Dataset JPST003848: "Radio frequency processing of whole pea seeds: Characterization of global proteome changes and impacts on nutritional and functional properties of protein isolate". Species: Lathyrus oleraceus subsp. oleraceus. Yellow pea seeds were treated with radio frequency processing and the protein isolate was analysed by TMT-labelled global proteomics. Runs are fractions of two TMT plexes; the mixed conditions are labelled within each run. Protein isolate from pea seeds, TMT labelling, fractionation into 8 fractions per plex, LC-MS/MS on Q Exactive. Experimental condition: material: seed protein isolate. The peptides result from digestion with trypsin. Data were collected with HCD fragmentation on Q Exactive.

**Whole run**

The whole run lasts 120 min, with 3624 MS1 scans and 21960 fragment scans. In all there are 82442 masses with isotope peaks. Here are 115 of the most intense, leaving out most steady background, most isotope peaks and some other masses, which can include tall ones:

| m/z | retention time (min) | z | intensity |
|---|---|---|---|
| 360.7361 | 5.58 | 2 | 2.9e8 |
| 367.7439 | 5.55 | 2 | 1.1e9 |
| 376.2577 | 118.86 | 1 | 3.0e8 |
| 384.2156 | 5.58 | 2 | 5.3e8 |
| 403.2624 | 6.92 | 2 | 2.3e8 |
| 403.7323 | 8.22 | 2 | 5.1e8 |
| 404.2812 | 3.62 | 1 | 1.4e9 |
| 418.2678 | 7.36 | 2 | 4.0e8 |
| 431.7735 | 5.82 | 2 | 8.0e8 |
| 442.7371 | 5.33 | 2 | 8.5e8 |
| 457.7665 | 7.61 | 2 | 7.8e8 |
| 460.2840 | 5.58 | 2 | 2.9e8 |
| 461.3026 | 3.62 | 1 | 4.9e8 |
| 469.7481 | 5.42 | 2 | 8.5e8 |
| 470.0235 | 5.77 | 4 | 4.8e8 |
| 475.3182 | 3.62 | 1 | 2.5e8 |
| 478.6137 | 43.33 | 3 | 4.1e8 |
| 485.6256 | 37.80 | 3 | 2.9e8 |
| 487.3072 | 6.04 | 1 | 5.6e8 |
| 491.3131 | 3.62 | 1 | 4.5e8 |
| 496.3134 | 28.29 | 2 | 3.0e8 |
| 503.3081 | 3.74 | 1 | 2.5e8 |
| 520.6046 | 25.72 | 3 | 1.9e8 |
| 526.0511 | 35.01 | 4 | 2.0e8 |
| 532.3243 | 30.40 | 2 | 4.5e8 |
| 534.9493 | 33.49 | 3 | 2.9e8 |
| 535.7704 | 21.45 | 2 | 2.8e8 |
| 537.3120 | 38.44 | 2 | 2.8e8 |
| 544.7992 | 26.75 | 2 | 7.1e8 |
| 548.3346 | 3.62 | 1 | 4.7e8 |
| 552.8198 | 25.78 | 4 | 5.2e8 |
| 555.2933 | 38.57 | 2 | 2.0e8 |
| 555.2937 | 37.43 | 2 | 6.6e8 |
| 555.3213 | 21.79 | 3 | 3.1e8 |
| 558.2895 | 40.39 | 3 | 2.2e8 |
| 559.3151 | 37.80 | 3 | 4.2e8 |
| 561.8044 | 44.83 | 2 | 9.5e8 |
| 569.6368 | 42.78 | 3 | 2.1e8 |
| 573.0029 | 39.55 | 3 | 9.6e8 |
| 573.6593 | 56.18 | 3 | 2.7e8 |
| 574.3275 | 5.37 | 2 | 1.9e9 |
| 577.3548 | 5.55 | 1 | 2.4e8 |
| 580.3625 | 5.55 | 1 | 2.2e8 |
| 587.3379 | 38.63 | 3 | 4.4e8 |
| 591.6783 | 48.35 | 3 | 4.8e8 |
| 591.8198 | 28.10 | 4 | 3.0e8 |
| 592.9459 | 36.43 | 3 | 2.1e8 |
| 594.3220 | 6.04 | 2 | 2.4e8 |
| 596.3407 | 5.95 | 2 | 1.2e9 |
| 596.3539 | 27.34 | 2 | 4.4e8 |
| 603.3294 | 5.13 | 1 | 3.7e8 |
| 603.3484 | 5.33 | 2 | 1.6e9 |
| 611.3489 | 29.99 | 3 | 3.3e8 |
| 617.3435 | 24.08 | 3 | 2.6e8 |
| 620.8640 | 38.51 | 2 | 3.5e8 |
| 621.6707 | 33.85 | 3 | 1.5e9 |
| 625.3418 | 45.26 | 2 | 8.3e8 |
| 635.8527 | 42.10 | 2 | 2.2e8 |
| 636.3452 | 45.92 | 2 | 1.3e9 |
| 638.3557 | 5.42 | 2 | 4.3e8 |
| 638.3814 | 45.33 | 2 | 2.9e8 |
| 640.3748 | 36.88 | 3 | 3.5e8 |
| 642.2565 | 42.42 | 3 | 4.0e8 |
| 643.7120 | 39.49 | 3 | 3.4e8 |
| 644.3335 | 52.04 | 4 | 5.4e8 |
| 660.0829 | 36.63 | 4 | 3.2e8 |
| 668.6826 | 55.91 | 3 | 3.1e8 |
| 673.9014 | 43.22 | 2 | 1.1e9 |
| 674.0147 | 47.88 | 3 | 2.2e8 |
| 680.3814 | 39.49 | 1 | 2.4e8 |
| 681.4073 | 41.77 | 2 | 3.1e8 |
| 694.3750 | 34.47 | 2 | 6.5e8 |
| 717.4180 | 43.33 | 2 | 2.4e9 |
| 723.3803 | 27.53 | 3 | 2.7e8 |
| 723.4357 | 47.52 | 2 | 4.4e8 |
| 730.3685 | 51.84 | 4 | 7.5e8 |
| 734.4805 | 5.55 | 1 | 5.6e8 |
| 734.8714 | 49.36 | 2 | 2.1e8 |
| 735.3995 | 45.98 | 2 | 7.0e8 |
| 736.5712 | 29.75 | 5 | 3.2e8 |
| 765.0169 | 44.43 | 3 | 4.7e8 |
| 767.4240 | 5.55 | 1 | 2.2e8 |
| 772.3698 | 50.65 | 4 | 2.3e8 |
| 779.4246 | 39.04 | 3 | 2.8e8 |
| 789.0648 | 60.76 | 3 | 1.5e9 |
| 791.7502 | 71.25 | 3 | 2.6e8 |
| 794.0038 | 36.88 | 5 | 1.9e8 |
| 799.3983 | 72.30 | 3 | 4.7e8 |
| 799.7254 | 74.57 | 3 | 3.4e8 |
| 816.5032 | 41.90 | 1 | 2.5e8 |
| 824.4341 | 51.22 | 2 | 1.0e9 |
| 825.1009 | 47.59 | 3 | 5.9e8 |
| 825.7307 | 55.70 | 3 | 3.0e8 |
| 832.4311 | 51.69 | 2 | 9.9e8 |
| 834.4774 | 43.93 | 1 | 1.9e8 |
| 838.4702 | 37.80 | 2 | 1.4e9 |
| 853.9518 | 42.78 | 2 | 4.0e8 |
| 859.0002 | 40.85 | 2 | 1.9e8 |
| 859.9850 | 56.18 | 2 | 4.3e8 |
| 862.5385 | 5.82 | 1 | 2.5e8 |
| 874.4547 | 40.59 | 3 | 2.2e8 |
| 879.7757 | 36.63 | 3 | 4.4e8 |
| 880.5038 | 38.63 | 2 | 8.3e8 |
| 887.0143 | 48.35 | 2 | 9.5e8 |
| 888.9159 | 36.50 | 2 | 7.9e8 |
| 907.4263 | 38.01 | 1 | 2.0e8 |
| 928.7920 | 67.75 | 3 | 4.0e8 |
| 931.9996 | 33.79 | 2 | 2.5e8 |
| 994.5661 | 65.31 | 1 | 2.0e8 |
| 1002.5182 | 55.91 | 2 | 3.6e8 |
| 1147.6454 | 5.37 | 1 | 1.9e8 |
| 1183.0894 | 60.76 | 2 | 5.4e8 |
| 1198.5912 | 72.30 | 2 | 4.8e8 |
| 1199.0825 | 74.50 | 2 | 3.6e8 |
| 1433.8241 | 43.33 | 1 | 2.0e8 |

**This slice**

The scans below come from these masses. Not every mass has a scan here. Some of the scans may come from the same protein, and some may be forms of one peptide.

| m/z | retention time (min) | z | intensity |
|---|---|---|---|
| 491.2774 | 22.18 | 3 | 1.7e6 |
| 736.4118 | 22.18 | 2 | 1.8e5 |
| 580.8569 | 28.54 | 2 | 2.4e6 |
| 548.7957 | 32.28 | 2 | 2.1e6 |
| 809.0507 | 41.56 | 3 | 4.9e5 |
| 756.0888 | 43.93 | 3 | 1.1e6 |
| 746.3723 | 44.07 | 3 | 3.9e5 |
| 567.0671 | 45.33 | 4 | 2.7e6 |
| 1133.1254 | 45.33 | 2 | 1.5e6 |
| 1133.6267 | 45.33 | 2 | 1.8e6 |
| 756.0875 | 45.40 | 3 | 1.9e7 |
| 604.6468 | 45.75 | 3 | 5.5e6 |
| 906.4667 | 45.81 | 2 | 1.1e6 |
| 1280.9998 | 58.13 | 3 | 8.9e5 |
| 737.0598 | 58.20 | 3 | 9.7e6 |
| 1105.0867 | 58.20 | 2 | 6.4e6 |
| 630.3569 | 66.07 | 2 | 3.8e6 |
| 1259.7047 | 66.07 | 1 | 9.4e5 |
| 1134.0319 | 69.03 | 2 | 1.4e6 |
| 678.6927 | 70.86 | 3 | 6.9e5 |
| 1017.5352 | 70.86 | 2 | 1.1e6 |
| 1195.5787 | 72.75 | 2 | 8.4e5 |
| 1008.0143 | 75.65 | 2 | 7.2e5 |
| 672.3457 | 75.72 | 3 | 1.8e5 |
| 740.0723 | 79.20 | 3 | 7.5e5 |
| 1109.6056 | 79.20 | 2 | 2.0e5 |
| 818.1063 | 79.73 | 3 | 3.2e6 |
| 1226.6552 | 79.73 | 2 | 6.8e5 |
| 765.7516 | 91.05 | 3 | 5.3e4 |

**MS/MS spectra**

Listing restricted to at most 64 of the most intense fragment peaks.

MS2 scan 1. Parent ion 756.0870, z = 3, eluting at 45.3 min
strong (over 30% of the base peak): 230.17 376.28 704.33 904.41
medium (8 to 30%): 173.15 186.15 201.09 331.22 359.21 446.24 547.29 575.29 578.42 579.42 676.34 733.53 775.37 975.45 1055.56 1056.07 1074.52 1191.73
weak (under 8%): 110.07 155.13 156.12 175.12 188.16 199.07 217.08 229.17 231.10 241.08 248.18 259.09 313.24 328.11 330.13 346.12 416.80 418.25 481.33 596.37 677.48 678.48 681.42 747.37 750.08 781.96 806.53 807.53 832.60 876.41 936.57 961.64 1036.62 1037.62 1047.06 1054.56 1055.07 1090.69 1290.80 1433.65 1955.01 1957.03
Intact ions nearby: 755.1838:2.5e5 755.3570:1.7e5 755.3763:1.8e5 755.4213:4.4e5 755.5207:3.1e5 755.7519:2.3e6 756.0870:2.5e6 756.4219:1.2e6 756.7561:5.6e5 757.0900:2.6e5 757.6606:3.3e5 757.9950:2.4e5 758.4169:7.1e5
Peptide: (+229.16)-ESEEAEAVTEEVK(+229.16)K(+229.16) with an M+1 precursor
Confidence in the match: high, 99%
Runners-up: nothing close
Source protein: 40S ribosomal protein S8 (KIW84_046117, A0A9D4XLY2)
Labelled peaks:
230.17 cleaved tag
904.41 b6
376.28 y1
704.33 b4
975.45 b7
359.21 b1
775.37 b5
575.29 b3
331.22 a1
1191.73 y6
733.53 y2
446.24 b2
201.09 int(EA)
1074.52 b8
547.29 a3
676.34 a4
832.60 y3
596.37 y6^2
876.41 a6
416.80 y3^2
481.33 y4^2
1090.69 y5
217.08 int(SE)
231.10 int(TE)
259.09 int(EE)
961.64 y4
346.12 int(SEE)
1433.65 b11
681.42 y8^2
241.08 int(EE-H2O)
199.07 int(SE-H2O)
418.25 a2
1290.80 y7
747.37 a5
330.13 int(EEA)
328.11 int(SEE-H2O)
750.08 p-NH3^3

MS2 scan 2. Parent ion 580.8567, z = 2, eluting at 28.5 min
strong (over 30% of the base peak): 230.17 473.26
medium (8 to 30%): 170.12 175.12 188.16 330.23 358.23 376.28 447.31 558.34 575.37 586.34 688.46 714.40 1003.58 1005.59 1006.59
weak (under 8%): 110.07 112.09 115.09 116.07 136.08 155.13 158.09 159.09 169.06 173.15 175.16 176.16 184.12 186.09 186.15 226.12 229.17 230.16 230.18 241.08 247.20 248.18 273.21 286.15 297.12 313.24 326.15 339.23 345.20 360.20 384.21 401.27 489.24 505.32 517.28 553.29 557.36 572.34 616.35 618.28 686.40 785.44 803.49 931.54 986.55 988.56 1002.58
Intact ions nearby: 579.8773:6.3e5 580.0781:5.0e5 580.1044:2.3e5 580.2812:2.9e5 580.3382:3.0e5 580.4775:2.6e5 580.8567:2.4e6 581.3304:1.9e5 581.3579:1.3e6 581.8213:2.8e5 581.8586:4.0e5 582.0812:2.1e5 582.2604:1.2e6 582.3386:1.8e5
Peptide: (+229.16)-QDAAVAK(+229.16)
Confidence in the match: medium, 70%
Runners-up: something unlisted [very low, 30%]
Source protein: Integrase catalytic domain-containing protein (KIW84_062710, A0A9D5A5W9), if the peptide is right
Labelled peaks:
230.17 cleaved tag
473.26 b2
376.28 y1
714.40 b5
447.31 y2
330.23 a1
688.46 y5
358.23 b1
803.49 y6
686.40 a5
785.44 b6
572.34 p-NH3^2

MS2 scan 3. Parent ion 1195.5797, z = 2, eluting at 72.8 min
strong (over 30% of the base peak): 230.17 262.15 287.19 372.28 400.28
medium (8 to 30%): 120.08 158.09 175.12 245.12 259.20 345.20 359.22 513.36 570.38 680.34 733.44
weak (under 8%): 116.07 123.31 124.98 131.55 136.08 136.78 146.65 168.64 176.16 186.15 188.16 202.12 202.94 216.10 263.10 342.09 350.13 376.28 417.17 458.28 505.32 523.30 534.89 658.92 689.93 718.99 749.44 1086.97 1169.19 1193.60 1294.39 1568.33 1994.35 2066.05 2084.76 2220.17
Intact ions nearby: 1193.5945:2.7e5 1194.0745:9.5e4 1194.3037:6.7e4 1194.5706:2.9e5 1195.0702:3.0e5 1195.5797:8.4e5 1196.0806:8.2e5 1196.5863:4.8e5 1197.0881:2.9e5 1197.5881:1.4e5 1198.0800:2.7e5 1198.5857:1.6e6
Peptide: (+229.16)-GILGYTDEDVVSN(+0.98)DFVGDSR with an M+2 precursor
Confidence in the match: medium, 75%
Runners-up: (+229.16)-GILGYTDEDVVSNDFVGDSR with an M+3 precursor [very low, 10%]; something unlisted [very low, 15%]
The 1 Da shift has two readings: isotope or deamidation.
Source protein: Glyceraldehyde-3-phosphate dehydrogenase (KIW84_010293, A0A9D5BDK3)
Labelled peaks (top candidate):
262.15 y2
372.28 a2
287.19 b1
230.17 cleaved tag
400.28 b2
570.38 b4
175.12 y1
513.36 b3
680.34 y6
245.12 y2-NH3
158.09 y1-NH3
733.44 b5
259.20 a1
120.08 imm. F
1193.60 b9
417.17 y4-NH3
263.10 int(DF)
136.08 imm. Y

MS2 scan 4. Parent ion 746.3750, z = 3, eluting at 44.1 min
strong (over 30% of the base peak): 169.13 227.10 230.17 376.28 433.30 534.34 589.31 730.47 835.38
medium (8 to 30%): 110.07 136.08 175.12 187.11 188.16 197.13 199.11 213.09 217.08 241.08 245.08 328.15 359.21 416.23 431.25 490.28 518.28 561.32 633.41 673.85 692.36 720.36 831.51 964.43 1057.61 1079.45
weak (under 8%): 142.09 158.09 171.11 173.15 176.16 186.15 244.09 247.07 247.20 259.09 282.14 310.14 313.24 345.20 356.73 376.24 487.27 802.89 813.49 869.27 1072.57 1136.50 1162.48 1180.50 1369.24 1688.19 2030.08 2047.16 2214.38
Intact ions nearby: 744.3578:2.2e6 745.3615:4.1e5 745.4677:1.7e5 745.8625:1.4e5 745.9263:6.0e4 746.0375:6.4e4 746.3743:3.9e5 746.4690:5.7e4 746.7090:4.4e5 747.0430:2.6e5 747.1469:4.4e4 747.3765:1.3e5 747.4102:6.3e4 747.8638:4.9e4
Peptide: (+229.16)-SNSAMDEDTPETPVTGK(+229.16)
Confidence in the match: high, 99%
Runners-up: nothing close
Source protein: Ribosomal RNA processing protein 1 A (KIW84_074235, A0A9D4VTM8)
Labelled peaks:
230.17 cleaved tag
534.34 y3
730.47 y5
433.30 y2
227.10 int(PE)
589.31 b4
835.38 b6
376.28 y1
169.13 int(PV-CO)
1079.45 b8
199.11 int(TP)
518.28 b3
561.32 a4
720.36 b5
633.41 y4
197.13 int(PV)
964.43 b7
431.25 b2
328.15 int(TPE)
217.08 int(DT)
831.51 y6
692.36 a5
490.28 a3
1057.61 y8
245.08 int(DE)
247.07 int(MD)
1162.48 b9-H2O
310.14 int(TPE-H2O)
171.11 int(TP-CO)
356.73 y5-H2O^2
1180.50 b9

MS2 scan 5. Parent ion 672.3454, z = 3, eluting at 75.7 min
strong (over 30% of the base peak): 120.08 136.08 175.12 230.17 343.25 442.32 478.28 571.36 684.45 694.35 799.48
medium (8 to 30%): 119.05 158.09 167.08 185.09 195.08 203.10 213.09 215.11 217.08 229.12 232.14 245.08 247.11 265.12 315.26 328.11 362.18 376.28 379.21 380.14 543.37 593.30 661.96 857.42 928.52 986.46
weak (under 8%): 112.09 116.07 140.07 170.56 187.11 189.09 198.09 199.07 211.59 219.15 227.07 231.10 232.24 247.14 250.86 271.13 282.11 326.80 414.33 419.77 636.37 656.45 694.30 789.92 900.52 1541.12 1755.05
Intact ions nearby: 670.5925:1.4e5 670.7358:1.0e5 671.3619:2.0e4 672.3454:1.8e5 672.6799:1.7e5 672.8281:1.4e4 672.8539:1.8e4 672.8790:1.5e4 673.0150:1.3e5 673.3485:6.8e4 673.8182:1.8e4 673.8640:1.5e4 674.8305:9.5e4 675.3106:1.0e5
Peptide: (+229.16)-LVELDETEYTDVFGR
Confidence in the match: high, 99%
Runners-up: nothing close
Source protein: Nitronate monooxygenase domain-containing protein (KIW84_053655, A0A9D4WTB2)
Labelled peaks:
571.36 b3
799.48 b5
136.08 imm. Y
478.28 y4
343.25 b1
442.32 b2
230.17 cleaved tag
120.08 imm. F
175.12 y1
684.45 b4
694.35 y6
857.42 y7
593.30 y5
379.21 y3
158.09 y1-NH3
315.26 a1
928.52 b6
232.14 y2
217.08 int(TD)
362.18 y3-NH3
543.37 a3
213.09 int(ET-H2O)
245.08 int(DE)
229.12 int(VE)
247.11 int(YT-H2O)
215.11 y2-NH3
203.10 int(ET-CO)
380.14 int(YTD)
986.46 y8
265.12 int(YT)
219.15 int(VF-CO)
414.33 a2
656.45 a4
900.52 a6
112.09 imm. R-NH3
199.07 int(TD-H2O)
227.07 int(DE-H2O)
189.09 int(TD-CO)
231.10 int(ET)
247.14 int(VF)

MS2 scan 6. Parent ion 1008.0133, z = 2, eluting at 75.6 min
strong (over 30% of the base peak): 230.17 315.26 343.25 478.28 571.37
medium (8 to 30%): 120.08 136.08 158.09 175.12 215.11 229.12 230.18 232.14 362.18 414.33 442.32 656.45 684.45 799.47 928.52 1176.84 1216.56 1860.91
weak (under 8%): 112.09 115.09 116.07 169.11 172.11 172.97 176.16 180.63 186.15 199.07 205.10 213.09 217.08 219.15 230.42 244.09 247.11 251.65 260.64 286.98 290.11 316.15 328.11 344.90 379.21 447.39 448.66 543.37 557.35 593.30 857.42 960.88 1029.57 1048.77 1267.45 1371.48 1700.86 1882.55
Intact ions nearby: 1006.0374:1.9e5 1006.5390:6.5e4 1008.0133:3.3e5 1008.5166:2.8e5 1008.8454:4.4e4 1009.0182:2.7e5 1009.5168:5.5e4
Same neutral mass as scan 5, at another charge and at about the same time. Recurring here: scan 5's b5, b6, y1, y2, y3, y4, y5 and y7.
Peptide: (+229.16)-LVELDETEYTDVFGR
Confidence in the match: high, 99%
Runners-up: nothing close
Source protein: Nitronate monooxygenase domain-containing protein (KIW84_053655, A0A9D4WTB2)
Labelled peaks:
230.17 cleaved tag
343.25 b1
478.28 y4
571.37 b3
315.26 a1
442.32 b2
799.47 b5
120.08 imm. F
136.08 imm. Y
175.12 y1
414.33 a2
215.11 y2-NH3
362.18 y3-NH3
229.12 int(VE)
158.09 y1-NH3
232.14 y2
684.45 b4
656.45 a4
928.52 b6
543.37 a3
1029.57 b7
217.08 int(TD)
857.42 y7
593.30 y5
112.09 imm. R-NH3
199.07 int(TD-H2O)
379.21 y3
316.15 int(TDV)
205.10 int(FG)

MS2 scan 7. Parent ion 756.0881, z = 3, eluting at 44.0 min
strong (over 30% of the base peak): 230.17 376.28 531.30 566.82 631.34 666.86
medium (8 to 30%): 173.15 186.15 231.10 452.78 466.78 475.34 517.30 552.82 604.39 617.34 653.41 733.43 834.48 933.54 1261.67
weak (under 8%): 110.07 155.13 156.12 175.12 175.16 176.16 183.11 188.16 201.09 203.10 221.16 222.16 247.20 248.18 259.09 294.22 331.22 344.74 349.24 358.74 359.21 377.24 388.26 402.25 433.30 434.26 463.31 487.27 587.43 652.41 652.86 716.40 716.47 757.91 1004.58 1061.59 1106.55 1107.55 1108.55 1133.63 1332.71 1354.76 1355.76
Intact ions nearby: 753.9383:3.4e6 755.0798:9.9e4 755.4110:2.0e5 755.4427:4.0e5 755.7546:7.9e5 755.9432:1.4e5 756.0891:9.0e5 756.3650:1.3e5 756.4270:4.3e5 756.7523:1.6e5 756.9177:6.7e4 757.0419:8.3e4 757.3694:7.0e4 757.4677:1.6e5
Peptide: (+229.16)-K(+229.16)ESEEAEAVTEEVK(+229.16) with an M+1 precursor
Confidence in the match: high, 99%
Runners-up: nothing close
Source protein: 40S ribosomal protein S8 (KIW84_046117, A0A9D4XLY2)
Labelled peaks:
230.17 cleaved tag
631.34 b7^2
376.28 y1
531.30 b5^2
666.86 b8^2
566.82 b6^2
834.48 y5
475.34 y2
466.78 b4^2
604.39 y3
733.43 y4
231.10 int(TE)
933.54 y6
1261.67 b7
358.74 b2^2
1332.71 b8
1061.59 b5
402.25 b3^2
587.43 b1
201.09 int(EA)
203.10 int(TE-CO)
757.91 b10-H2O^2
294.22 b1^2
1133.63 y8
1004.58 y7
716.47 b2
259.09 int(EE)

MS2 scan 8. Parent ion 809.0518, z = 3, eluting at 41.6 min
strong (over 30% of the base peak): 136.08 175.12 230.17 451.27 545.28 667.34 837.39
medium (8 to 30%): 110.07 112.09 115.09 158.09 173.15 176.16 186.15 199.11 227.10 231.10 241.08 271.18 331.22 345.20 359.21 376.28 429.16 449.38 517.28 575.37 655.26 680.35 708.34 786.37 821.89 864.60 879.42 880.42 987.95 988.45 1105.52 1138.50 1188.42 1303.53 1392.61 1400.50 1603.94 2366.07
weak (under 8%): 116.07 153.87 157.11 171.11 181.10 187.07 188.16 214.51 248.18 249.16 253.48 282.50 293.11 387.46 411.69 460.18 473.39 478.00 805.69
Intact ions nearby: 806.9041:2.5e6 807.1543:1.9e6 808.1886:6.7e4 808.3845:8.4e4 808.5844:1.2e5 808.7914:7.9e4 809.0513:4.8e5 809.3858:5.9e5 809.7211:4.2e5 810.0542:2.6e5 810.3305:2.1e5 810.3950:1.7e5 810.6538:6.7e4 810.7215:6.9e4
Peptide: (+229.16)-EGEYEPTERPEPDTDYIR
Confidence in the match: high, 98%
Runners-up: nothing close
Source protein: Phospholipase D (KIW84_058313, A0A9D4X3I6)
Labelled peaks:
230.17 cleaved tag
175.12 y1
136.08 imm. Y
451.27 y3
667.34 y5
545.28 b3
837.39 b5
1105.52 y9
680.35 a4
359.21 b1
517.28 a3
158.09 y1-NH3
708.34 b4
988.45 b15^2 isotope
331.22 a1
879.42 y7
199.11 int(PT)
112.09 imm. R-NH3
655.26 int(PEPDTD)
786.37 y13-NH3^2
987.95 b15^2
271.18 y2-NH3
429.16 int(PDTD)
227.10 int(EP)
231.10 int(TE)
171.11 int(PT-CO)
157.11 y1-H2O
181.10 int(PT-H2O)
293.11 int(EY)
187.07 int(GE)

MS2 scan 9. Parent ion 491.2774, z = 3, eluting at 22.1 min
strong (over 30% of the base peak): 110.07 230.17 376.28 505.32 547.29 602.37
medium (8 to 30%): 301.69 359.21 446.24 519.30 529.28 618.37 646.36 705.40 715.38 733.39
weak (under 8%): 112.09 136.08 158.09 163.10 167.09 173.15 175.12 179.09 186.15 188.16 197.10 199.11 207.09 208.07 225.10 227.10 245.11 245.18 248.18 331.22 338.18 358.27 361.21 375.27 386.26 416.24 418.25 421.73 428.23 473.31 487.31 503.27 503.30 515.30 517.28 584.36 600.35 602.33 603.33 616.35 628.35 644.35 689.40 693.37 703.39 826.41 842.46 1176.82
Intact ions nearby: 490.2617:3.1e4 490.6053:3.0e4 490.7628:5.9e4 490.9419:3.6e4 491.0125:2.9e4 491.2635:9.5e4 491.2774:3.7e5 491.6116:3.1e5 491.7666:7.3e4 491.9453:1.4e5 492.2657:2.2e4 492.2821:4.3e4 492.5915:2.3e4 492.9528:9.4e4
Peptide: (+229.16)-ESTVSHPEK(+229.16)
Confidence in the match: high, 99%
Runners-up: nothing close
Source protein: Phenylcoumaran benzylic ether reductase Betv6 (KIW84_024590, A0A9D5BCX8)
Labelled peaks:
110.07 imm. H
602.37 y3
547.29 b3
376.28 y1
230.17 cleaved tag
505.32 y2
646.36 b4
733.39 b5
715.38 b5-H2O
446.24 b2
618.37 a4
359.21 b1
529.28 b3-H2O
519.30 a3
301.69 y3^2
705.40 a5
487.31 y2-H2O
199.11 int(PE-CO)
331.22 a1
197.10 int(SH-CO)
628.35 b4-H2O
418.25 a2
227.10 int(PE)
225.10 int(SH)
207.09 int(SH-H2O)
361.21 y4-H2O^2
358.27 y1-H2O
428.23 b2-H2O
584.36 y3-H2O

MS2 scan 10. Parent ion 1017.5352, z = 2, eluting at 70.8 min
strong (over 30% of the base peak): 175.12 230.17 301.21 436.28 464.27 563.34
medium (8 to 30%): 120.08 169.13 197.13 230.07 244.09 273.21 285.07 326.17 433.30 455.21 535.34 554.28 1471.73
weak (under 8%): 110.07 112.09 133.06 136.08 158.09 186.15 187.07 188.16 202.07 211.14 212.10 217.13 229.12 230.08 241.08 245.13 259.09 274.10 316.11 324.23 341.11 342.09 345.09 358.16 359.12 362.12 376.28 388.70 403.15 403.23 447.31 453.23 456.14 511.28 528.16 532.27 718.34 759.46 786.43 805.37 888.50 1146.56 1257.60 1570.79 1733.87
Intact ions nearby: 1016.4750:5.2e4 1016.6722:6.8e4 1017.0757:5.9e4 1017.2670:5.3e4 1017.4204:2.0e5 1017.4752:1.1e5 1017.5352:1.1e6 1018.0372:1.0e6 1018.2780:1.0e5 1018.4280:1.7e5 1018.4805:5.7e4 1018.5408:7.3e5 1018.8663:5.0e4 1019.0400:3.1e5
Peptide: (+229.16)-AYVPVEEVLSGEEIDR
Confidence in the match: high, 99%
Runners-up: nothing close
Source protein: Phospholipase D (KIW84_058313, A0A9D4X3I6)
Labelled peaks:
464.27 b2
301.21 b1
230.17 cleaved tag
175.12 y1
563.34 b3
436.28 a2
273.21 a1
1471.73 y13
535.34 a3
455.21 int(PVEE)
554.28 int(PVEEV)
326.17 int(PVE)
197.13 int(VP)
169.13 int(VP-CO)
259.09 int(EE)
1146.56 y10
403.23 y3
532.27 y4
158.09 y1-NH3
718.34 y6
358.16 int(VEE)
403.15 int(SGEE)
805.37 y7
888.50 b6
112.09 imm. R-NH3
316.11 int(GEE)
759.46 b5
136.08 imm. Y
274.10 int(SGE)
187.07 int(GE)
229.12 int(VE)
1570.79 y14
241.08 int(EE-H2O)
1733.87 y15
1257.60 y11-H2O

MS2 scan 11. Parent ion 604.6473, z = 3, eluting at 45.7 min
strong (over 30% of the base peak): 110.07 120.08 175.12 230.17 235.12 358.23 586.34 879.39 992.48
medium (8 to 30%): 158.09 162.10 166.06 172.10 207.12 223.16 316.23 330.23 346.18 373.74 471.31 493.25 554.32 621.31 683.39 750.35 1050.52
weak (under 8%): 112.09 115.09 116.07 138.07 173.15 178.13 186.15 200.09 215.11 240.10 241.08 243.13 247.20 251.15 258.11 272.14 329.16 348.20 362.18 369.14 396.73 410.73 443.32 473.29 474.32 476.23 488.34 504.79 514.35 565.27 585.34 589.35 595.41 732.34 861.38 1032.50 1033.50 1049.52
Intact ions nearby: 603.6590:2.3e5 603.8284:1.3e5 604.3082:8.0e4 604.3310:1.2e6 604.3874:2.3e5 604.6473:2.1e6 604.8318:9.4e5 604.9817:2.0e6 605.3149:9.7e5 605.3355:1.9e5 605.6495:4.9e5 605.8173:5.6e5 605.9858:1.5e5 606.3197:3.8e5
Peptide: (+229.16)-QLDPHIEEQFGGGR
Confidence in the match: high, 99%
Runners-up: nothing close
Source protein: 40S ribosomal protein S8 (KIW84_046117, A0A9D4XLY2)
Labelled peaks:
586.34 b3
110.07 imm. H
235.12 int(PH)
230.17 cleaved tag
358.23 b1
120.08 imm. F
175.12 y1
879.39 y8
992.48 y9
207.12 int(PH-CO)
223.16 int(HI-CO)
471.31 b2
330.23 a1
750.35 y7
158.09 y1-NH3
683.39 b4
621.31 y6
493.25 y5
346.18 y4
251.15 int(HI)
112.09 imm. R-NH3
443.32 a2
329.16 y4-NH3
861.38 y8-H2O
476.23 y5-NH3
240.10 int(EQ-H2O)
348.20 int(PHI)
243.13 int(IE)
258.11 int(EQ)
272.14 y3-NH3
565.27 y10^2
410.73 b5^2
215.11 y2-NH3
732.34 y7-H2O

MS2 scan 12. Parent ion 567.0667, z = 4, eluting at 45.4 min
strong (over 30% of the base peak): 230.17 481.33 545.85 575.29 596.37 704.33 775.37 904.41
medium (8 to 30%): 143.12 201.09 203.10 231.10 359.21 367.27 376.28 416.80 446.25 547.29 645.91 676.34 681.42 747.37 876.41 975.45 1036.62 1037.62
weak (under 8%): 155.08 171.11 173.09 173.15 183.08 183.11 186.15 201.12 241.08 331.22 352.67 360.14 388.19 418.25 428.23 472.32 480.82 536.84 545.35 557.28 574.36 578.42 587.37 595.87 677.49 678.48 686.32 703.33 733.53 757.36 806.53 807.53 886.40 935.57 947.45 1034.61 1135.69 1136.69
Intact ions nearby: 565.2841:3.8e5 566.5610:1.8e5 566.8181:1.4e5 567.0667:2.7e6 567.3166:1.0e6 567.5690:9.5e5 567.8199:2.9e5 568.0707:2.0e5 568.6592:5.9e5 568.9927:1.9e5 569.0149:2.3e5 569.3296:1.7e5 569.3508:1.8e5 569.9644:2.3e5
Peptide: (+229.16)-ESEEAEAVTEEVK(+229.16)K(+229.16)
Confidence in the match: high, 99%
Runners-up: nothing close
Source protein: 40S ribosomal protein S8 (KIW84_046117, A0A9D4XLY2)
Labelled peaks:
704.33 b4
596.37 y6^2
775.37 b5
230.17 cleaved tag
904.41 b6
575.29 b3
481.33 y4^2
545.85 y5^2
416.80 y3^2
376.28 y1
676.34 a4
975.45 b7
201.09 int(EA)
359.21 b1
645.91 y7^2
367.27 y2^2
446.25 b2
547.29 a3
747.37 a5
876.41 a6
231.10 int(TE)
681.42 y8^2
203.10 int(TE-CO)
143.12 int(AV-CO)
173.09 int(EA-CO)
331.22 a1
536.84 y5-H2O^2
757.36 b5-H2O
201.12 int(VT)
360.14 int(TEE)
472.32 y4-H2O^2
686.32 b4-H2O
947.45 a7
183.11 int(VT-H2O)
733.53 y2
183.08 int(EA-H2O)
418.25 a2
587.37 y6-H2O^2
886.40 b6-H2O
171.11 int(AV)
428.23 b2-H2O
557.28 b3-H2O

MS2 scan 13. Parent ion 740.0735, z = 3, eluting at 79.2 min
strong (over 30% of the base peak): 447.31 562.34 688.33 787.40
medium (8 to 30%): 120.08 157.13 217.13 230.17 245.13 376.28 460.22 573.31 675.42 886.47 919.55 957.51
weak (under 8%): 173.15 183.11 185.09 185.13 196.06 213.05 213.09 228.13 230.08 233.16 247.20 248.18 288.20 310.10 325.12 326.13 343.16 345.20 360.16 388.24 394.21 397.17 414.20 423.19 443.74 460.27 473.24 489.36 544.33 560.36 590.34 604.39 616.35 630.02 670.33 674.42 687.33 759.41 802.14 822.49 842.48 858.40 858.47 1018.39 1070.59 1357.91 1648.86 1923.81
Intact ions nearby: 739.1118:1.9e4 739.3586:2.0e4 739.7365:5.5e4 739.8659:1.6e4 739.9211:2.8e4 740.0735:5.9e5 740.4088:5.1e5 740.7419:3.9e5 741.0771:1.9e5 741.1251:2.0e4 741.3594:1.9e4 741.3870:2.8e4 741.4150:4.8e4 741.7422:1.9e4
Peptide: (+229.16)-DDIDVVAINDPFIDAK(+229.16)
Confidence in the match: high, 99%
Runners-up: nothing close
Source protein: Glyceraldehyde-3-phosphate dehydrogenase (KIW84_010293, A0A9D5BDK3)
Labelled peaks:
688.33 b4
787.40 b5
447.31 y2
562.34 y3
886.47 b6
460.22 b2
217.13 int(PF-CO)
376.28 y1
230.17 cleaved tag
957.51 b7
675.42 y4
245.13 int(PF)
120.08 imm. F
919.55 y6
573.31 b3
157.13 int(AI-CO)
822.49 y5
759.41 a5
345.20 b1
858.47 a6
185.13 int(AI)
343.16 int(IND)
213.09 int(DP)
360.16 int(DPF)
414.20 int(AIND)
230.08 int(ND)
185.09 int(DP-CO)
228.13 int(IN)
1070.59 b8
670.33 b4-H2O
460.27 y6^2
473.24 int(DPFI)
544.33 y3-H2O

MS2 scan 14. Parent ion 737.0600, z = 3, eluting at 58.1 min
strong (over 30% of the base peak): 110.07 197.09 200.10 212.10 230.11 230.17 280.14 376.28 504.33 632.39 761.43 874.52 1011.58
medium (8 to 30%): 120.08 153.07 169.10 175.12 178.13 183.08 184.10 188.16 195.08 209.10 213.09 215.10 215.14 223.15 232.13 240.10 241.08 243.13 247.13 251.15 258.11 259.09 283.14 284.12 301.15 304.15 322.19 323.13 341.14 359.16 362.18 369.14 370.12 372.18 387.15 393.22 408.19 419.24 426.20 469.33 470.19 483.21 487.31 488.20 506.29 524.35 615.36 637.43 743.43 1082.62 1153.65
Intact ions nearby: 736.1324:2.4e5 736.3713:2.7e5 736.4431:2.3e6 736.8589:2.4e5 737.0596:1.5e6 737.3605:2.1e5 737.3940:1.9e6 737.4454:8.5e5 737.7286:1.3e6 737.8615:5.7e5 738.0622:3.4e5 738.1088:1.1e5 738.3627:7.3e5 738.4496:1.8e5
Peptide: (+42.01)-TAQTQEELLAAHLEQQK(+229.16)
Confidence in the match: high, 99%
Runners-up: nothing close
Source protein: NAC-A/B domain-containing protein (KIW84_032764, A0A9D4XU61)
Labelled peaks:
230.17 cleaved tag
110.07 imm. H
376.28 y1
197.09 b2-H2O
761.43 y4
200.10 int(AQ)
874.52 y5
632.39 y3
504.33 y2
212.10 int(QT-H2O)
280.14 int(AAH)
230.11 int(QT)
1011.58 y6
259.09 int(EE)
241.08 int(EE-H2O)
209.10 int(AH)
251.15 int(HL)
223.15 int(HL-CO)
615.36 y3-NH3
1082.62 y7
372.18 int(EEL)
393.22 int(LAAH)
258.11 int(QE)
387.15 int(QEE)
1153.65 y8
243.13 int(EL)
743.43 y4-H2O
359.16 int(TQE)
283.14 int(AQT-H2O)
506.29 y6^2
240.10 int(QE-H2O)
369.14 int(QEE-H2O)
322.19 int(AHL)
215.10 b2
487.31 y2-NH3
426.20 b4-H2O
215.14 int(EL-CO)
341.14 int(TQE-H2O)
488.20 int(TQEE)
301.15 int(AQT)

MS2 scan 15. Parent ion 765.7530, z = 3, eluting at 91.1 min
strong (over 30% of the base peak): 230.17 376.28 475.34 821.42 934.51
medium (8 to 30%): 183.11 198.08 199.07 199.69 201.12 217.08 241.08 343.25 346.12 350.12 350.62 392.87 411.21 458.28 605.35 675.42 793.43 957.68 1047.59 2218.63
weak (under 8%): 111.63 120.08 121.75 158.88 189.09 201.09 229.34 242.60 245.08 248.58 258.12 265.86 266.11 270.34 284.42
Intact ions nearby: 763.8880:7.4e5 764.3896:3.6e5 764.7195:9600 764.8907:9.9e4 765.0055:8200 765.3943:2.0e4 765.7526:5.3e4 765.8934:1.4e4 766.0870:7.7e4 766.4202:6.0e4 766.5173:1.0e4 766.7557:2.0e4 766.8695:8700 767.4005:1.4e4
Peptide: (+229.16)-LDFSEILSEEVEAEVK(+229.16)
Confidence in the match: high, 99%
Runners-up: nothing close
Source protein: Ribosomal RNA processing protein 1 A (KIW84_074235, A0A9D4VTM8)
Labelled peaks:
821.42 b5
376.28 y1
934.51 b6
475.34 y2
230.17 cleaved tag
458.28 b2
217.08 int(SE)
675.42 y4
793.43 y12-H2O^2
346.12 int(SEE)
199.07 int(SE-H2O)
605.35 b3
1047.59 b7
343.25 b1
201.12 int(LS)
183.11 int(LS-H2O)
201.09 int(EA)
189.09 int(SE-CO)
120.08 imm. F

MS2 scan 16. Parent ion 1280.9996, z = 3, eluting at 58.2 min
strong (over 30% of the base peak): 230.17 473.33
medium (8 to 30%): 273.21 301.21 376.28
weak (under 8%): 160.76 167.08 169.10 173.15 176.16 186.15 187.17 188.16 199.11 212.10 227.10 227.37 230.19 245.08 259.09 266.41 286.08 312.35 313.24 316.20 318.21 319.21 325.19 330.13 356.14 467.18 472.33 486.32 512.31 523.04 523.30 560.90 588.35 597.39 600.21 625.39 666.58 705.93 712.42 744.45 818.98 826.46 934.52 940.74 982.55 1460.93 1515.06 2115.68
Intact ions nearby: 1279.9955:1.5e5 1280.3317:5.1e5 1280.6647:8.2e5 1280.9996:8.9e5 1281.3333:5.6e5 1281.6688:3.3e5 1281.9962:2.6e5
Peptide: (+229.16)-APNLSNVGAK(+229.16)PESSGIAPEEEDVDETGVDPK(+229.16) with an M+2 precursor
Confidence in the match: fairly high, 90%
Runners-up: nothing close
Source protein: NAC-A/B domain-containing protein (KIW84_032764, A0A9D4XU61)
Labelled peaks:
473.33 y2
230.17 cleaved tag
301.21 b1
273.21 a1
376.28 y1
512.31 b3
212.10 int(PN)
227.10 int(PE)
826.46 b6
705.93 b10^2
600.21 int(PEEED)
486.32 int(GAK(+229.16))
356.14 int(PEE)
712.42 b5
934.52 b15^2
245.08 int(ED)
597.39 a4
744.45 y5
818.98 b12^2
588.35 y3
199.11 int(PE-CO)
982.55 b8
169.10 int(AP)
625.39 b4
325.19 int(PNL)
259.09 int(EE)
330.13 int(DVD)

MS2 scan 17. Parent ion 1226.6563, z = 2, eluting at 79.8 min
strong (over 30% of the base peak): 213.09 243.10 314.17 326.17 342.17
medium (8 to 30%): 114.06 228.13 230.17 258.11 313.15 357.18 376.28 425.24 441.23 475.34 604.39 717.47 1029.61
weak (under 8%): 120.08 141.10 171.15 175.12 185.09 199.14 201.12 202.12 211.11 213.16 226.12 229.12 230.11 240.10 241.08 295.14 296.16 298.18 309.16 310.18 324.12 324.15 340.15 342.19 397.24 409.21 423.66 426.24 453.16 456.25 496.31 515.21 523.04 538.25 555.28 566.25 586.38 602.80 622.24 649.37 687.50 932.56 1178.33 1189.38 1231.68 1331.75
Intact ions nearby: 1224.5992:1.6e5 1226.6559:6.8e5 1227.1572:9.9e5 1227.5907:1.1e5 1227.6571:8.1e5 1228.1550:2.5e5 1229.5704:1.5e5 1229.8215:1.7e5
Peptide: (+42.01)-AEVVQEPDIVVSDPSQIEVK(+229.16)
Confidence in the match: high, 99%
Runners-up: nothing close
Source protein: Ribosomal protein S5 (KIW84_062458, A0A9D4W5X4)
Labelled peaks:
342.17 b3
243.10 b2
314.17 a3
213.09 int(PD)
326.17 int(PDI)
1029.61 y7
376.28 y1
230.17 cleaved tag
475.34 y2
114.06 b1
441.23 b4
604.39 y3
258.11 int(QE)
425.24 int(PDIV)
313.15 int(PSQ)
228.13 int(VQ)
717.47 y4
357.18 int(VQE)
295.14 int(PSQ-H2O)
171.15 int(VV-CO)
185.09 int(PS)
199.14 int(VV)
201.12 int(EV-CO)
1231.68 y9
240.10 int(QE-H2O)
555.28 int(PSQIE)
586.38 y3-H2O
932.56 y6
426.24 int(PSQI)
324.15 b3-H2O
230.11 int(QE-CO)
211.11 int(EV-H2O)
229.12 int(EV)
213.16 int(IV)
456.25 int(EVVQ)

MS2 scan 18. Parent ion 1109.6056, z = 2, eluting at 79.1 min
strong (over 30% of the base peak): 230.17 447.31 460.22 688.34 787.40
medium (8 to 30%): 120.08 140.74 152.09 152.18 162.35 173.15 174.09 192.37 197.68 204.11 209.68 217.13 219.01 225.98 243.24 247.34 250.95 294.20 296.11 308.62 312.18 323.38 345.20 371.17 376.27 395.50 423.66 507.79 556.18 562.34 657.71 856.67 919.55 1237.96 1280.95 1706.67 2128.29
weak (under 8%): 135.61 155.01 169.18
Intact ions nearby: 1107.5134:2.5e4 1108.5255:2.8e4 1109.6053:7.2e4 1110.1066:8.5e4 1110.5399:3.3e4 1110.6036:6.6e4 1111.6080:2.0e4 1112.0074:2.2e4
Same neutral mass as scan 13, in a different charge state and at about the same time. The peaks in common include scan 13's b1, b2, b4, b5, y1, y2, y3 and y6.
Peptide: (+229.16)-DDIDVVAINDPFIDAK(+229.16)
Confidence in the match: high, 99%
Runners-up: nothing close
Source protein: Glyceraldehyde-3-phosphate dehydrogenase (KIW84_010293, A0A9D5BDK3)
Labelled peaks:
688.34 b4
230.17 cleaved tag
460.22 b2
447.31 y2
787.40 b5
919.55 y6
376.27 y1
562.34 y3
345.20 b1
120.08 imm. F

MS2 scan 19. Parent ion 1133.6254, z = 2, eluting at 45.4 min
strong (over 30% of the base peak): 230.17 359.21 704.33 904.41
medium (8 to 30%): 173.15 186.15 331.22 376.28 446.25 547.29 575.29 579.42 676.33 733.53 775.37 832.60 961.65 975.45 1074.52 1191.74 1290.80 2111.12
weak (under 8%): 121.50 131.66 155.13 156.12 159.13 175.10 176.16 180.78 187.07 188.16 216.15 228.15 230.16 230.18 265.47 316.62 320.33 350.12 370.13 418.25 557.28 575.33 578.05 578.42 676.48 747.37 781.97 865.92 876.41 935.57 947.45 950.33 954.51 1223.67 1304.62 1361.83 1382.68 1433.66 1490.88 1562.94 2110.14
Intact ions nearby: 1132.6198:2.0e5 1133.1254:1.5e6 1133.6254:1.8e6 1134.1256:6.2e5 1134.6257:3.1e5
Peptide: (+229.16)-ESEEAEAVTEEVK(+229.16)K(+229.16) with an M+1 precursor
Confidence in the match: high, 99%
Runners-up: nothing close
Source protein: 40S ribosomal protein S8 (KIW84_046117, A0A9D4XLY2)
Labelled peaks:
230.17 cleaved tag
704.33 b4
904.41 b6
359.21 b1
331.22 a1
376.28 y1
575.29 b3
446.25 b2
975.45 b7
733.53 y2
775.37 b5
1191.74 y6
676.33 a4
547.29 a3
832.60 y3
961.65 y4
1074.52 b8
1290.80 y7
1361.83 y8
1433.66 b11
418.25 a2
947.45 a7
1490.88 y9
747.37 a5
557.28 b3-H2O

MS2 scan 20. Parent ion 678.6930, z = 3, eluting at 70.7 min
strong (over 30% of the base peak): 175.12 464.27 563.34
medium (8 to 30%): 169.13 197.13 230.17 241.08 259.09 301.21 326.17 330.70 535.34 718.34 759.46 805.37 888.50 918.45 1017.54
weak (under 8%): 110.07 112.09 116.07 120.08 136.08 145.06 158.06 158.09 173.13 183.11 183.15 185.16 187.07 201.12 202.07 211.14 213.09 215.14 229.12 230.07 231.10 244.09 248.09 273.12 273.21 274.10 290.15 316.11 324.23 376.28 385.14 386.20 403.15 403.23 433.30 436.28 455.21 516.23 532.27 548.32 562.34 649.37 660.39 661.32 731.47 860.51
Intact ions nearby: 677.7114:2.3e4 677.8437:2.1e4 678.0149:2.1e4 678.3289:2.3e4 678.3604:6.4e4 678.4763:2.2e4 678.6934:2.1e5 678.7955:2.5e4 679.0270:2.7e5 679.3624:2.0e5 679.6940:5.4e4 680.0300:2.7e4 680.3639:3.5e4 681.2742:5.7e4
Same neutral mass as scan 10, at another charge and at about the same time. The peaks in common include that scan's b3, b5, b6, y1, y3, y4, y6 and y7.
Peptide: (+229.16)-AYVPVEEVLSGEEIDR
Confidence in the match: high, 99%
Runners-up: nothing close
Source protein: Phospholipase D (KIW84_058313, A0A9D4X3I6)
Labelled peaks:
563.34 b3
464.27 b2
175.12 y1
759.46 b5
805.37 y7
888.50 b6
259.09 int(EE)
301.21 b1
718.34 y6
535.34 a3
918.45 y8
326.17 int(PVE)
1017.54 b7
230.17 cleaved tag
241.08 int(EE-H2O)
169.13 int(VP-CO)
197.13 int(VP)
403.23 y3
187.07 int(GE)
532.27 y4
436.28 a2
316.11 int(GEE)
273.12 y2-NH3
403.15 int(SGEE)
201.12 int(LS)
274.10 int(SGE)
229.12 int(VE)
158.09 y1-NH3
290.15 y2
183.11 int(LS-H2O)
660.39 b4
273.21 a1
731.47 a5
661.32 y5
231.10 int(EE-CO)
455.21 int(PVEE)
136.08 imm. Y
386.20 y3-NH3
173.13 int(LS-CO)
112.09 imm. R-NH3
860.51 a6
145.06 int(SG)

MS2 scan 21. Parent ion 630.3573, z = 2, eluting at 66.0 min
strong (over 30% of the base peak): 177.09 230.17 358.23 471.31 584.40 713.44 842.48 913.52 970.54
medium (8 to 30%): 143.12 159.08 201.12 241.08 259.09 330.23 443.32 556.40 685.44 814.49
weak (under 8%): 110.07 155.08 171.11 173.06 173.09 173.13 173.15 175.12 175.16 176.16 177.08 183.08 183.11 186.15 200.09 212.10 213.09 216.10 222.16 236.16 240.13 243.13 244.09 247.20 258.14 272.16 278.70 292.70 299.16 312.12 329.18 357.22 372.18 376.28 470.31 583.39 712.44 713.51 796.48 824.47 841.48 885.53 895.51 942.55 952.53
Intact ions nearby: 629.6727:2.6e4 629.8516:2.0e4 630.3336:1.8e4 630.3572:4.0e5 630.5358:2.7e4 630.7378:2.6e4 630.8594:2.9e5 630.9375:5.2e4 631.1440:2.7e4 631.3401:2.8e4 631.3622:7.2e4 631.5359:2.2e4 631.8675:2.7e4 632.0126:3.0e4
Peptide: (+229.16)-QLLEEAGLSA
Confidence in the match: high, 99%
Runners-up: nothing close
Source protein: ACB domain-containing protein (KIW84_075869, A0A9D4VWG6)
Labelled peaks:
471.31 b2
842.48 b5
713.44 b4
584.40 b3
358.23 b1
177.09 y2
970.54 b7
913.52 b6
230.17 cleaved tag
330.23 a1
814.49 a5
443.32 a2
159.08 y2-H2O
685.44 a4
143.12 int(GL-CO)
201.12 int(LS)
259.09 int(EE)
241.08 int(EE-H2O)
556.40 a3
173.13 int(LS-CO)
258.14 int(GLS)
329.18 y4-H2O
171.11 int(GL)
885.53 a6
824.47 b5-H2O
272.16 y3-H2O
243.13 int(LE)
952.53 b7-H2O
240.13 int(GLS-H2O)
942.55 a7
372.18 int(LEE)
183.11 int(LS-H2O)
895.51 b6-H2O

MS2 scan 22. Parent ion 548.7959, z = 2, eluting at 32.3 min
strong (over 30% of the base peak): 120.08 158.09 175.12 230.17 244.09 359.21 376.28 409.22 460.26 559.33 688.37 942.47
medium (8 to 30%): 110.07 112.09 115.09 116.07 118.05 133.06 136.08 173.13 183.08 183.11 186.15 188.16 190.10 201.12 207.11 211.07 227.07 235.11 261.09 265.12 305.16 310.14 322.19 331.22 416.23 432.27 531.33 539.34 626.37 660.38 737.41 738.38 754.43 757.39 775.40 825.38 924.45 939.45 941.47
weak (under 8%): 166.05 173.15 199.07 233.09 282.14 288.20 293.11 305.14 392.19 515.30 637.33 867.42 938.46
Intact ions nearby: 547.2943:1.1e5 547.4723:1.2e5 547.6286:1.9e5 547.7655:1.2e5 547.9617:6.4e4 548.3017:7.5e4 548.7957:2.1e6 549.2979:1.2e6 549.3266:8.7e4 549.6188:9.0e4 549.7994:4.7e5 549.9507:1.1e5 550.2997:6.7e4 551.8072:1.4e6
Peptide: (+229.16)-ETVESFR
Confidence in the match: high, 99%
Runners-up: nothing close
Source protein: a variant or close relative of NAD-dependent epimerase/dehydratase domain-containing protein (KIW84_010005, A0A9D5B967)
Labelled peaks:
175.12 y1
230.17 cleaved tag
120.08 imm. F
460.26 b2
688.37 b4
158.09 y1-NH3
409.22 y3
359.21 b1
559.33 b3
207.11 int(SF-CO)
738.38 y6
775.40 b5
305.16 y2-NH3
331.22 a1
531.33 a3
112.09 imm. R-NH3
173.13 int(TV-CO)
235.11 int(SF)
432.27 a2
757.39 b5-H2O
322.19 y2
201.12 int(TV)
660.38 a4
183.11 int(TV-H2O)
392.19 y3-NH3
637.33 y5

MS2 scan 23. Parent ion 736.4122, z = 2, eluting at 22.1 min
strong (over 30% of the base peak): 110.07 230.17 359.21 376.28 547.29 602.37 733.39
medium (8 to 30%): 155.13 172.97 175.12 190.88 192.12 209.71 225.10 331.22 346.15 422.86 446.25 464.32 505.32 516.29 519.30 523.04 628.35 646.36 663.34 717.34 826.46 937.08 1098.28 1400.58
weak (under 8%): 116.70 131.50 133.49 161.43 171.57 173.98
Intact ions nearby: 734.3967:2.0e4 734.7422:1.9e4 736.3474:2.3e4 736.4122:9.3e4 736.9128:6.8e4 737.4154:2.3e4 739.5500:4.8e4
The same neutral mass as scan 9, at another charge and at about the same time. Recurring here: that scan's b1, b2, b3, b4, b5, y1, y2 and y3.
Peptide: (+229.16)-ESTVSHPEK(+229.16)
Confidence in the match: high, 99%
Runners-up: nothing close
Source protein: Phenylcoumaran benzylic ether reductase Betv6 (KIW84_024590, A0A9D5BCX8)
Labelled peaks:
602.37 y3
230.17 cleaved tag
376.28 y1
733.39 b5
547.29 b3
359.21 b1
110.07 imm. H
646.36 b4
446.25 b2
331.22 a1
505.32 y2
628.35 b4-H2O
519.30 a3
225.10 int(SH)
826.46 y5

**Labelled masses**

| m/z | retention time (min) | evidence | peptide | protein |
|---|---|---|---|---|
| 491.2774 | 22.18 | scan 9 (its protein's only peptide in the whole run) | (+229.16)-ESTVSHPEK(+229.16) | Phenylcoumaran benzylic ether reductase Betv6 (A0A9D5BCX8) (rests on one peptide) |
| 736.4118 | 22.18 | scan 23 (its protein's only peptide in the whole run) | (+229.16)-ESTVSHPEK(+229.16) | Phenylcoumaran benzylic ether reductase Betv6 (A0A9D5BCX8) (rests on one peptide) |
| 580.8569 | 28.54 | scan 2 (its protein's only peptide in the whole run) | (+229.16)-QDAAVAK(+229.16) (uncertain) | Integrase catalytic domain-containing protein (A0A9D5A5W9), if the peptide is right (rests on one peptide) |
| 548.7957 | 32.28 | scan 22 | (+229.16)-ETVESFR | a variant or close relative of NAD-dependent epimerase/dehydratase domain-containing protein (A0A9D5B967) |
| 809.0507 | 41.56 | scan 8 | (+229.16)-EGEYEPTERPEPDTDYIR | Phospholipase D (A0A9D4X3I6) |
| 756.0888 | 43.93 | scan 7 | (+229.16)-K(+229.16)ESEEAEAVTEEVK(+229.16) with an M+1 precursor | 40S ribosomal protein S8 (A0A9D4XLY2) |
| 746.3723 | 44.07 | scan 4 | (+229.16)-SNSAMDEDTPETPVTGK(+229.16) | Ribosomal RNA processing protein 1 A (A0A9D4VTM8) |
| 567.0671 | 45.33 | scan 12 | (+229.16)-ESEEAEAVTEEVK(+229.16)K(+229.16) | 40S ribosomal protein S8 (A0A9D4XLY2) |
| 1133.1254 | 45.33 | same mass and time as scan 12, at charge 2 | (+229.16)-ESEEAEAVTEEVK(+229.16)K(+229.16) | 40S ribosomal protein S8 (A0A9D4XLY2) |
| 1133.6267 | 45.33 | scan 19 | (+229.16)-ESEEAEAVTEEVK(+229.16)K(+229.16) with an M+1 precursor | 40S ribosomal protein S8 (A0A9D4XLY2) |
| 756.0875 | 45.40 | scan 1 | (+229.16)-ESEEAEAVTEEVK(+229.16)K(+229.16) with an M+1 precursor | 40S ribosomal protein S8 (A0A9D4XLY2) |
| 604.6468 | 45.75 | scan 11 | (+229.16)-QLDPHIEEQFGGGR | 40S ribosomal protein S8 (A0A9D4XLY2) |
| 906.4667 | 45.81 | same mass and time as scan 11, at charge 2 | (+229.16)-QLDPHIEEQFGGGR | 40S ribosomal protein S8 (A0A9D4XLY2) |
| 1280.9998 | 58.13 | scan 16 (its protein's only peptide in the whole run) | (+229.16)-APNLSNVGAK(+229.16)PESSGIAPEEEDVDETGVDPK(+229.16) with an M+2 precursor | NAC-A/B domain-containing protein (A0A9D4XU61) (rests on one peptide) |
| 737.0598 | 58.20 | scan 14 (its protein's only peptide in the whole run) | (+42.01)-TAQTQEELLAAHLEQQK(+229.16) | NAC-A/B domain-containing protein (A0A9D4XU61) (rests on one peptide) |
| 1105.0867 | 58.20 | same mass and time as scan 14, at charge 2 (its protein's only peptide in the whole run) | (+42.01)-TAQTQEELLAAHLEQQK(+229.16) | NAC-A/B domain-containing protein (A0A9D4XU61) (rests on one peptide) |
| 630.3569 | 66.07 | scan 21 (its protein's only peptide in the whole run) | (+229.16)-QLLEEAGLSA | ACB domain-containing protein (A0A9D4VWG6) (rests on one peptide) |
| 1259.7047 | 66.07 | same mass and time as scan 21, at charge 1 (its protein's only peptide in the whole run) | (+229.16)-QLLEEAGLSA | ACB domain-containing protein (A0A9D4VWG6) (rests on one peptide) |
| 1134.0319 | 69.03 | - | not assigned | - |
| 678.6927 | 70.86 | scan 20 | (+229.16)-AYVPVEEVLSGEEIDR | Phospholipase D (A0A9D4X3I6) |
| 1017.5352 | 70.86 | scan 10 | (+229.16)-AYVPVEEVLSGEEIDR | Phospholipase D (A0A9D4X3I6) |
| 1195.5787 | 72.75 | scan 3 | (+229.16)-GILGYTDEDVVSN(+0.98)DFVGDSR with an M+2 precursor (uncertain) | Glyceraldehyde-3-phosphate dehydrogenase (A0A9D5BDK3) |
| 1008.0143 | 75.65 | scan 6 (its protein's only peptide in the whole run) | (+229.16)-LVELDETEYTDVFGR | Nitronate monooxygenase domain-containing protein (A0A9D4WTB2) (rests on one peptide) |
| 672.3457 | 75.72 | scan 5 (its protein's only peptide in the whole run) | (+229.16)-LVELDETEYTDVFGR | Nitronate monooxygenase domain-containing protein (A0A9D4WTB2) (rests on one peptide) |
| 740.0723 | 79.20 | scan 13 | (+229.16)-DDIDVVAINDPFIDAK(+229.16) | Glyceraldehyde-3-phosphate dehydrogenase (A0A9D5BDK3) |
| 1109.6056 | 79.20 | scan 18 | (+229.16)-DDIDVVAINDPFIDAK(+229.16) | Glyceraldehyde-3-phosphate dehydrogenase (A0A9D5BDK3) |
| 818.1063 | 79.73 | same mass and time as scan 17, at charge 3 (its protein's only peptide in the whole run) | (+42.01)-AEVVQEPDIVVSDPSQIEVK(+229.16) | Ribosomal protein S5 (A0A9D4W5X4) (rests on one peptide) |
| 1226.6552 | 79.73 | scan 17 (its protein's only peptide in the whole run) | (+42.01)-AEVVQEPDIVVSDPSQIEVK(+229.16) | Ribosomal protein S5 (A0A9D4W5X4) (rests on one peptide) |
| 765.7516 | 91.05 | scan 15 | (+229.16)-LDFSEILSEEVEAEVK(+229.16) | Ribosomal RNA processing protein 1 A (A0A9D4VTM8) |

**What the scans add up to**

- Scans 1, 7, 11, 12 and 19: 3 peptides of 40S ribosomal protein S8 (KIW84_046117, A0A9D4XLY2). These scans cover residues 132-146 and 162-175 of its 216 residues.
- Scans 3, 13 and 18: 2 peptides of Glyceraldehyde-3-phosphate dehydrogenase (KIW84_010293, A0A9D5BDK3). These scans cover residues 106-121 and 353-372 of its 419 residues.
- Scans 4 and 15: 2 peptides of Ribosomal RNA processing protein 1 A (KIW84_074235, A0A9D4VTM8). These scans cover residues 218-233 and 447-463 of its 550 residues.
- Scans 8, 10 and 20: 2 peptides of Phospholipase D (KIW84_058313, A0A9D4X3I6). These scans cover residues 108-123 and 631-648 of its 812 residues.
- Scans 14 and 16: 2 peptides of NAC-A/B domain-containing protein (KIW84_032764, A0A9D4XU61). These scans cover residues 2-18 and 135-165 of its 201 residues.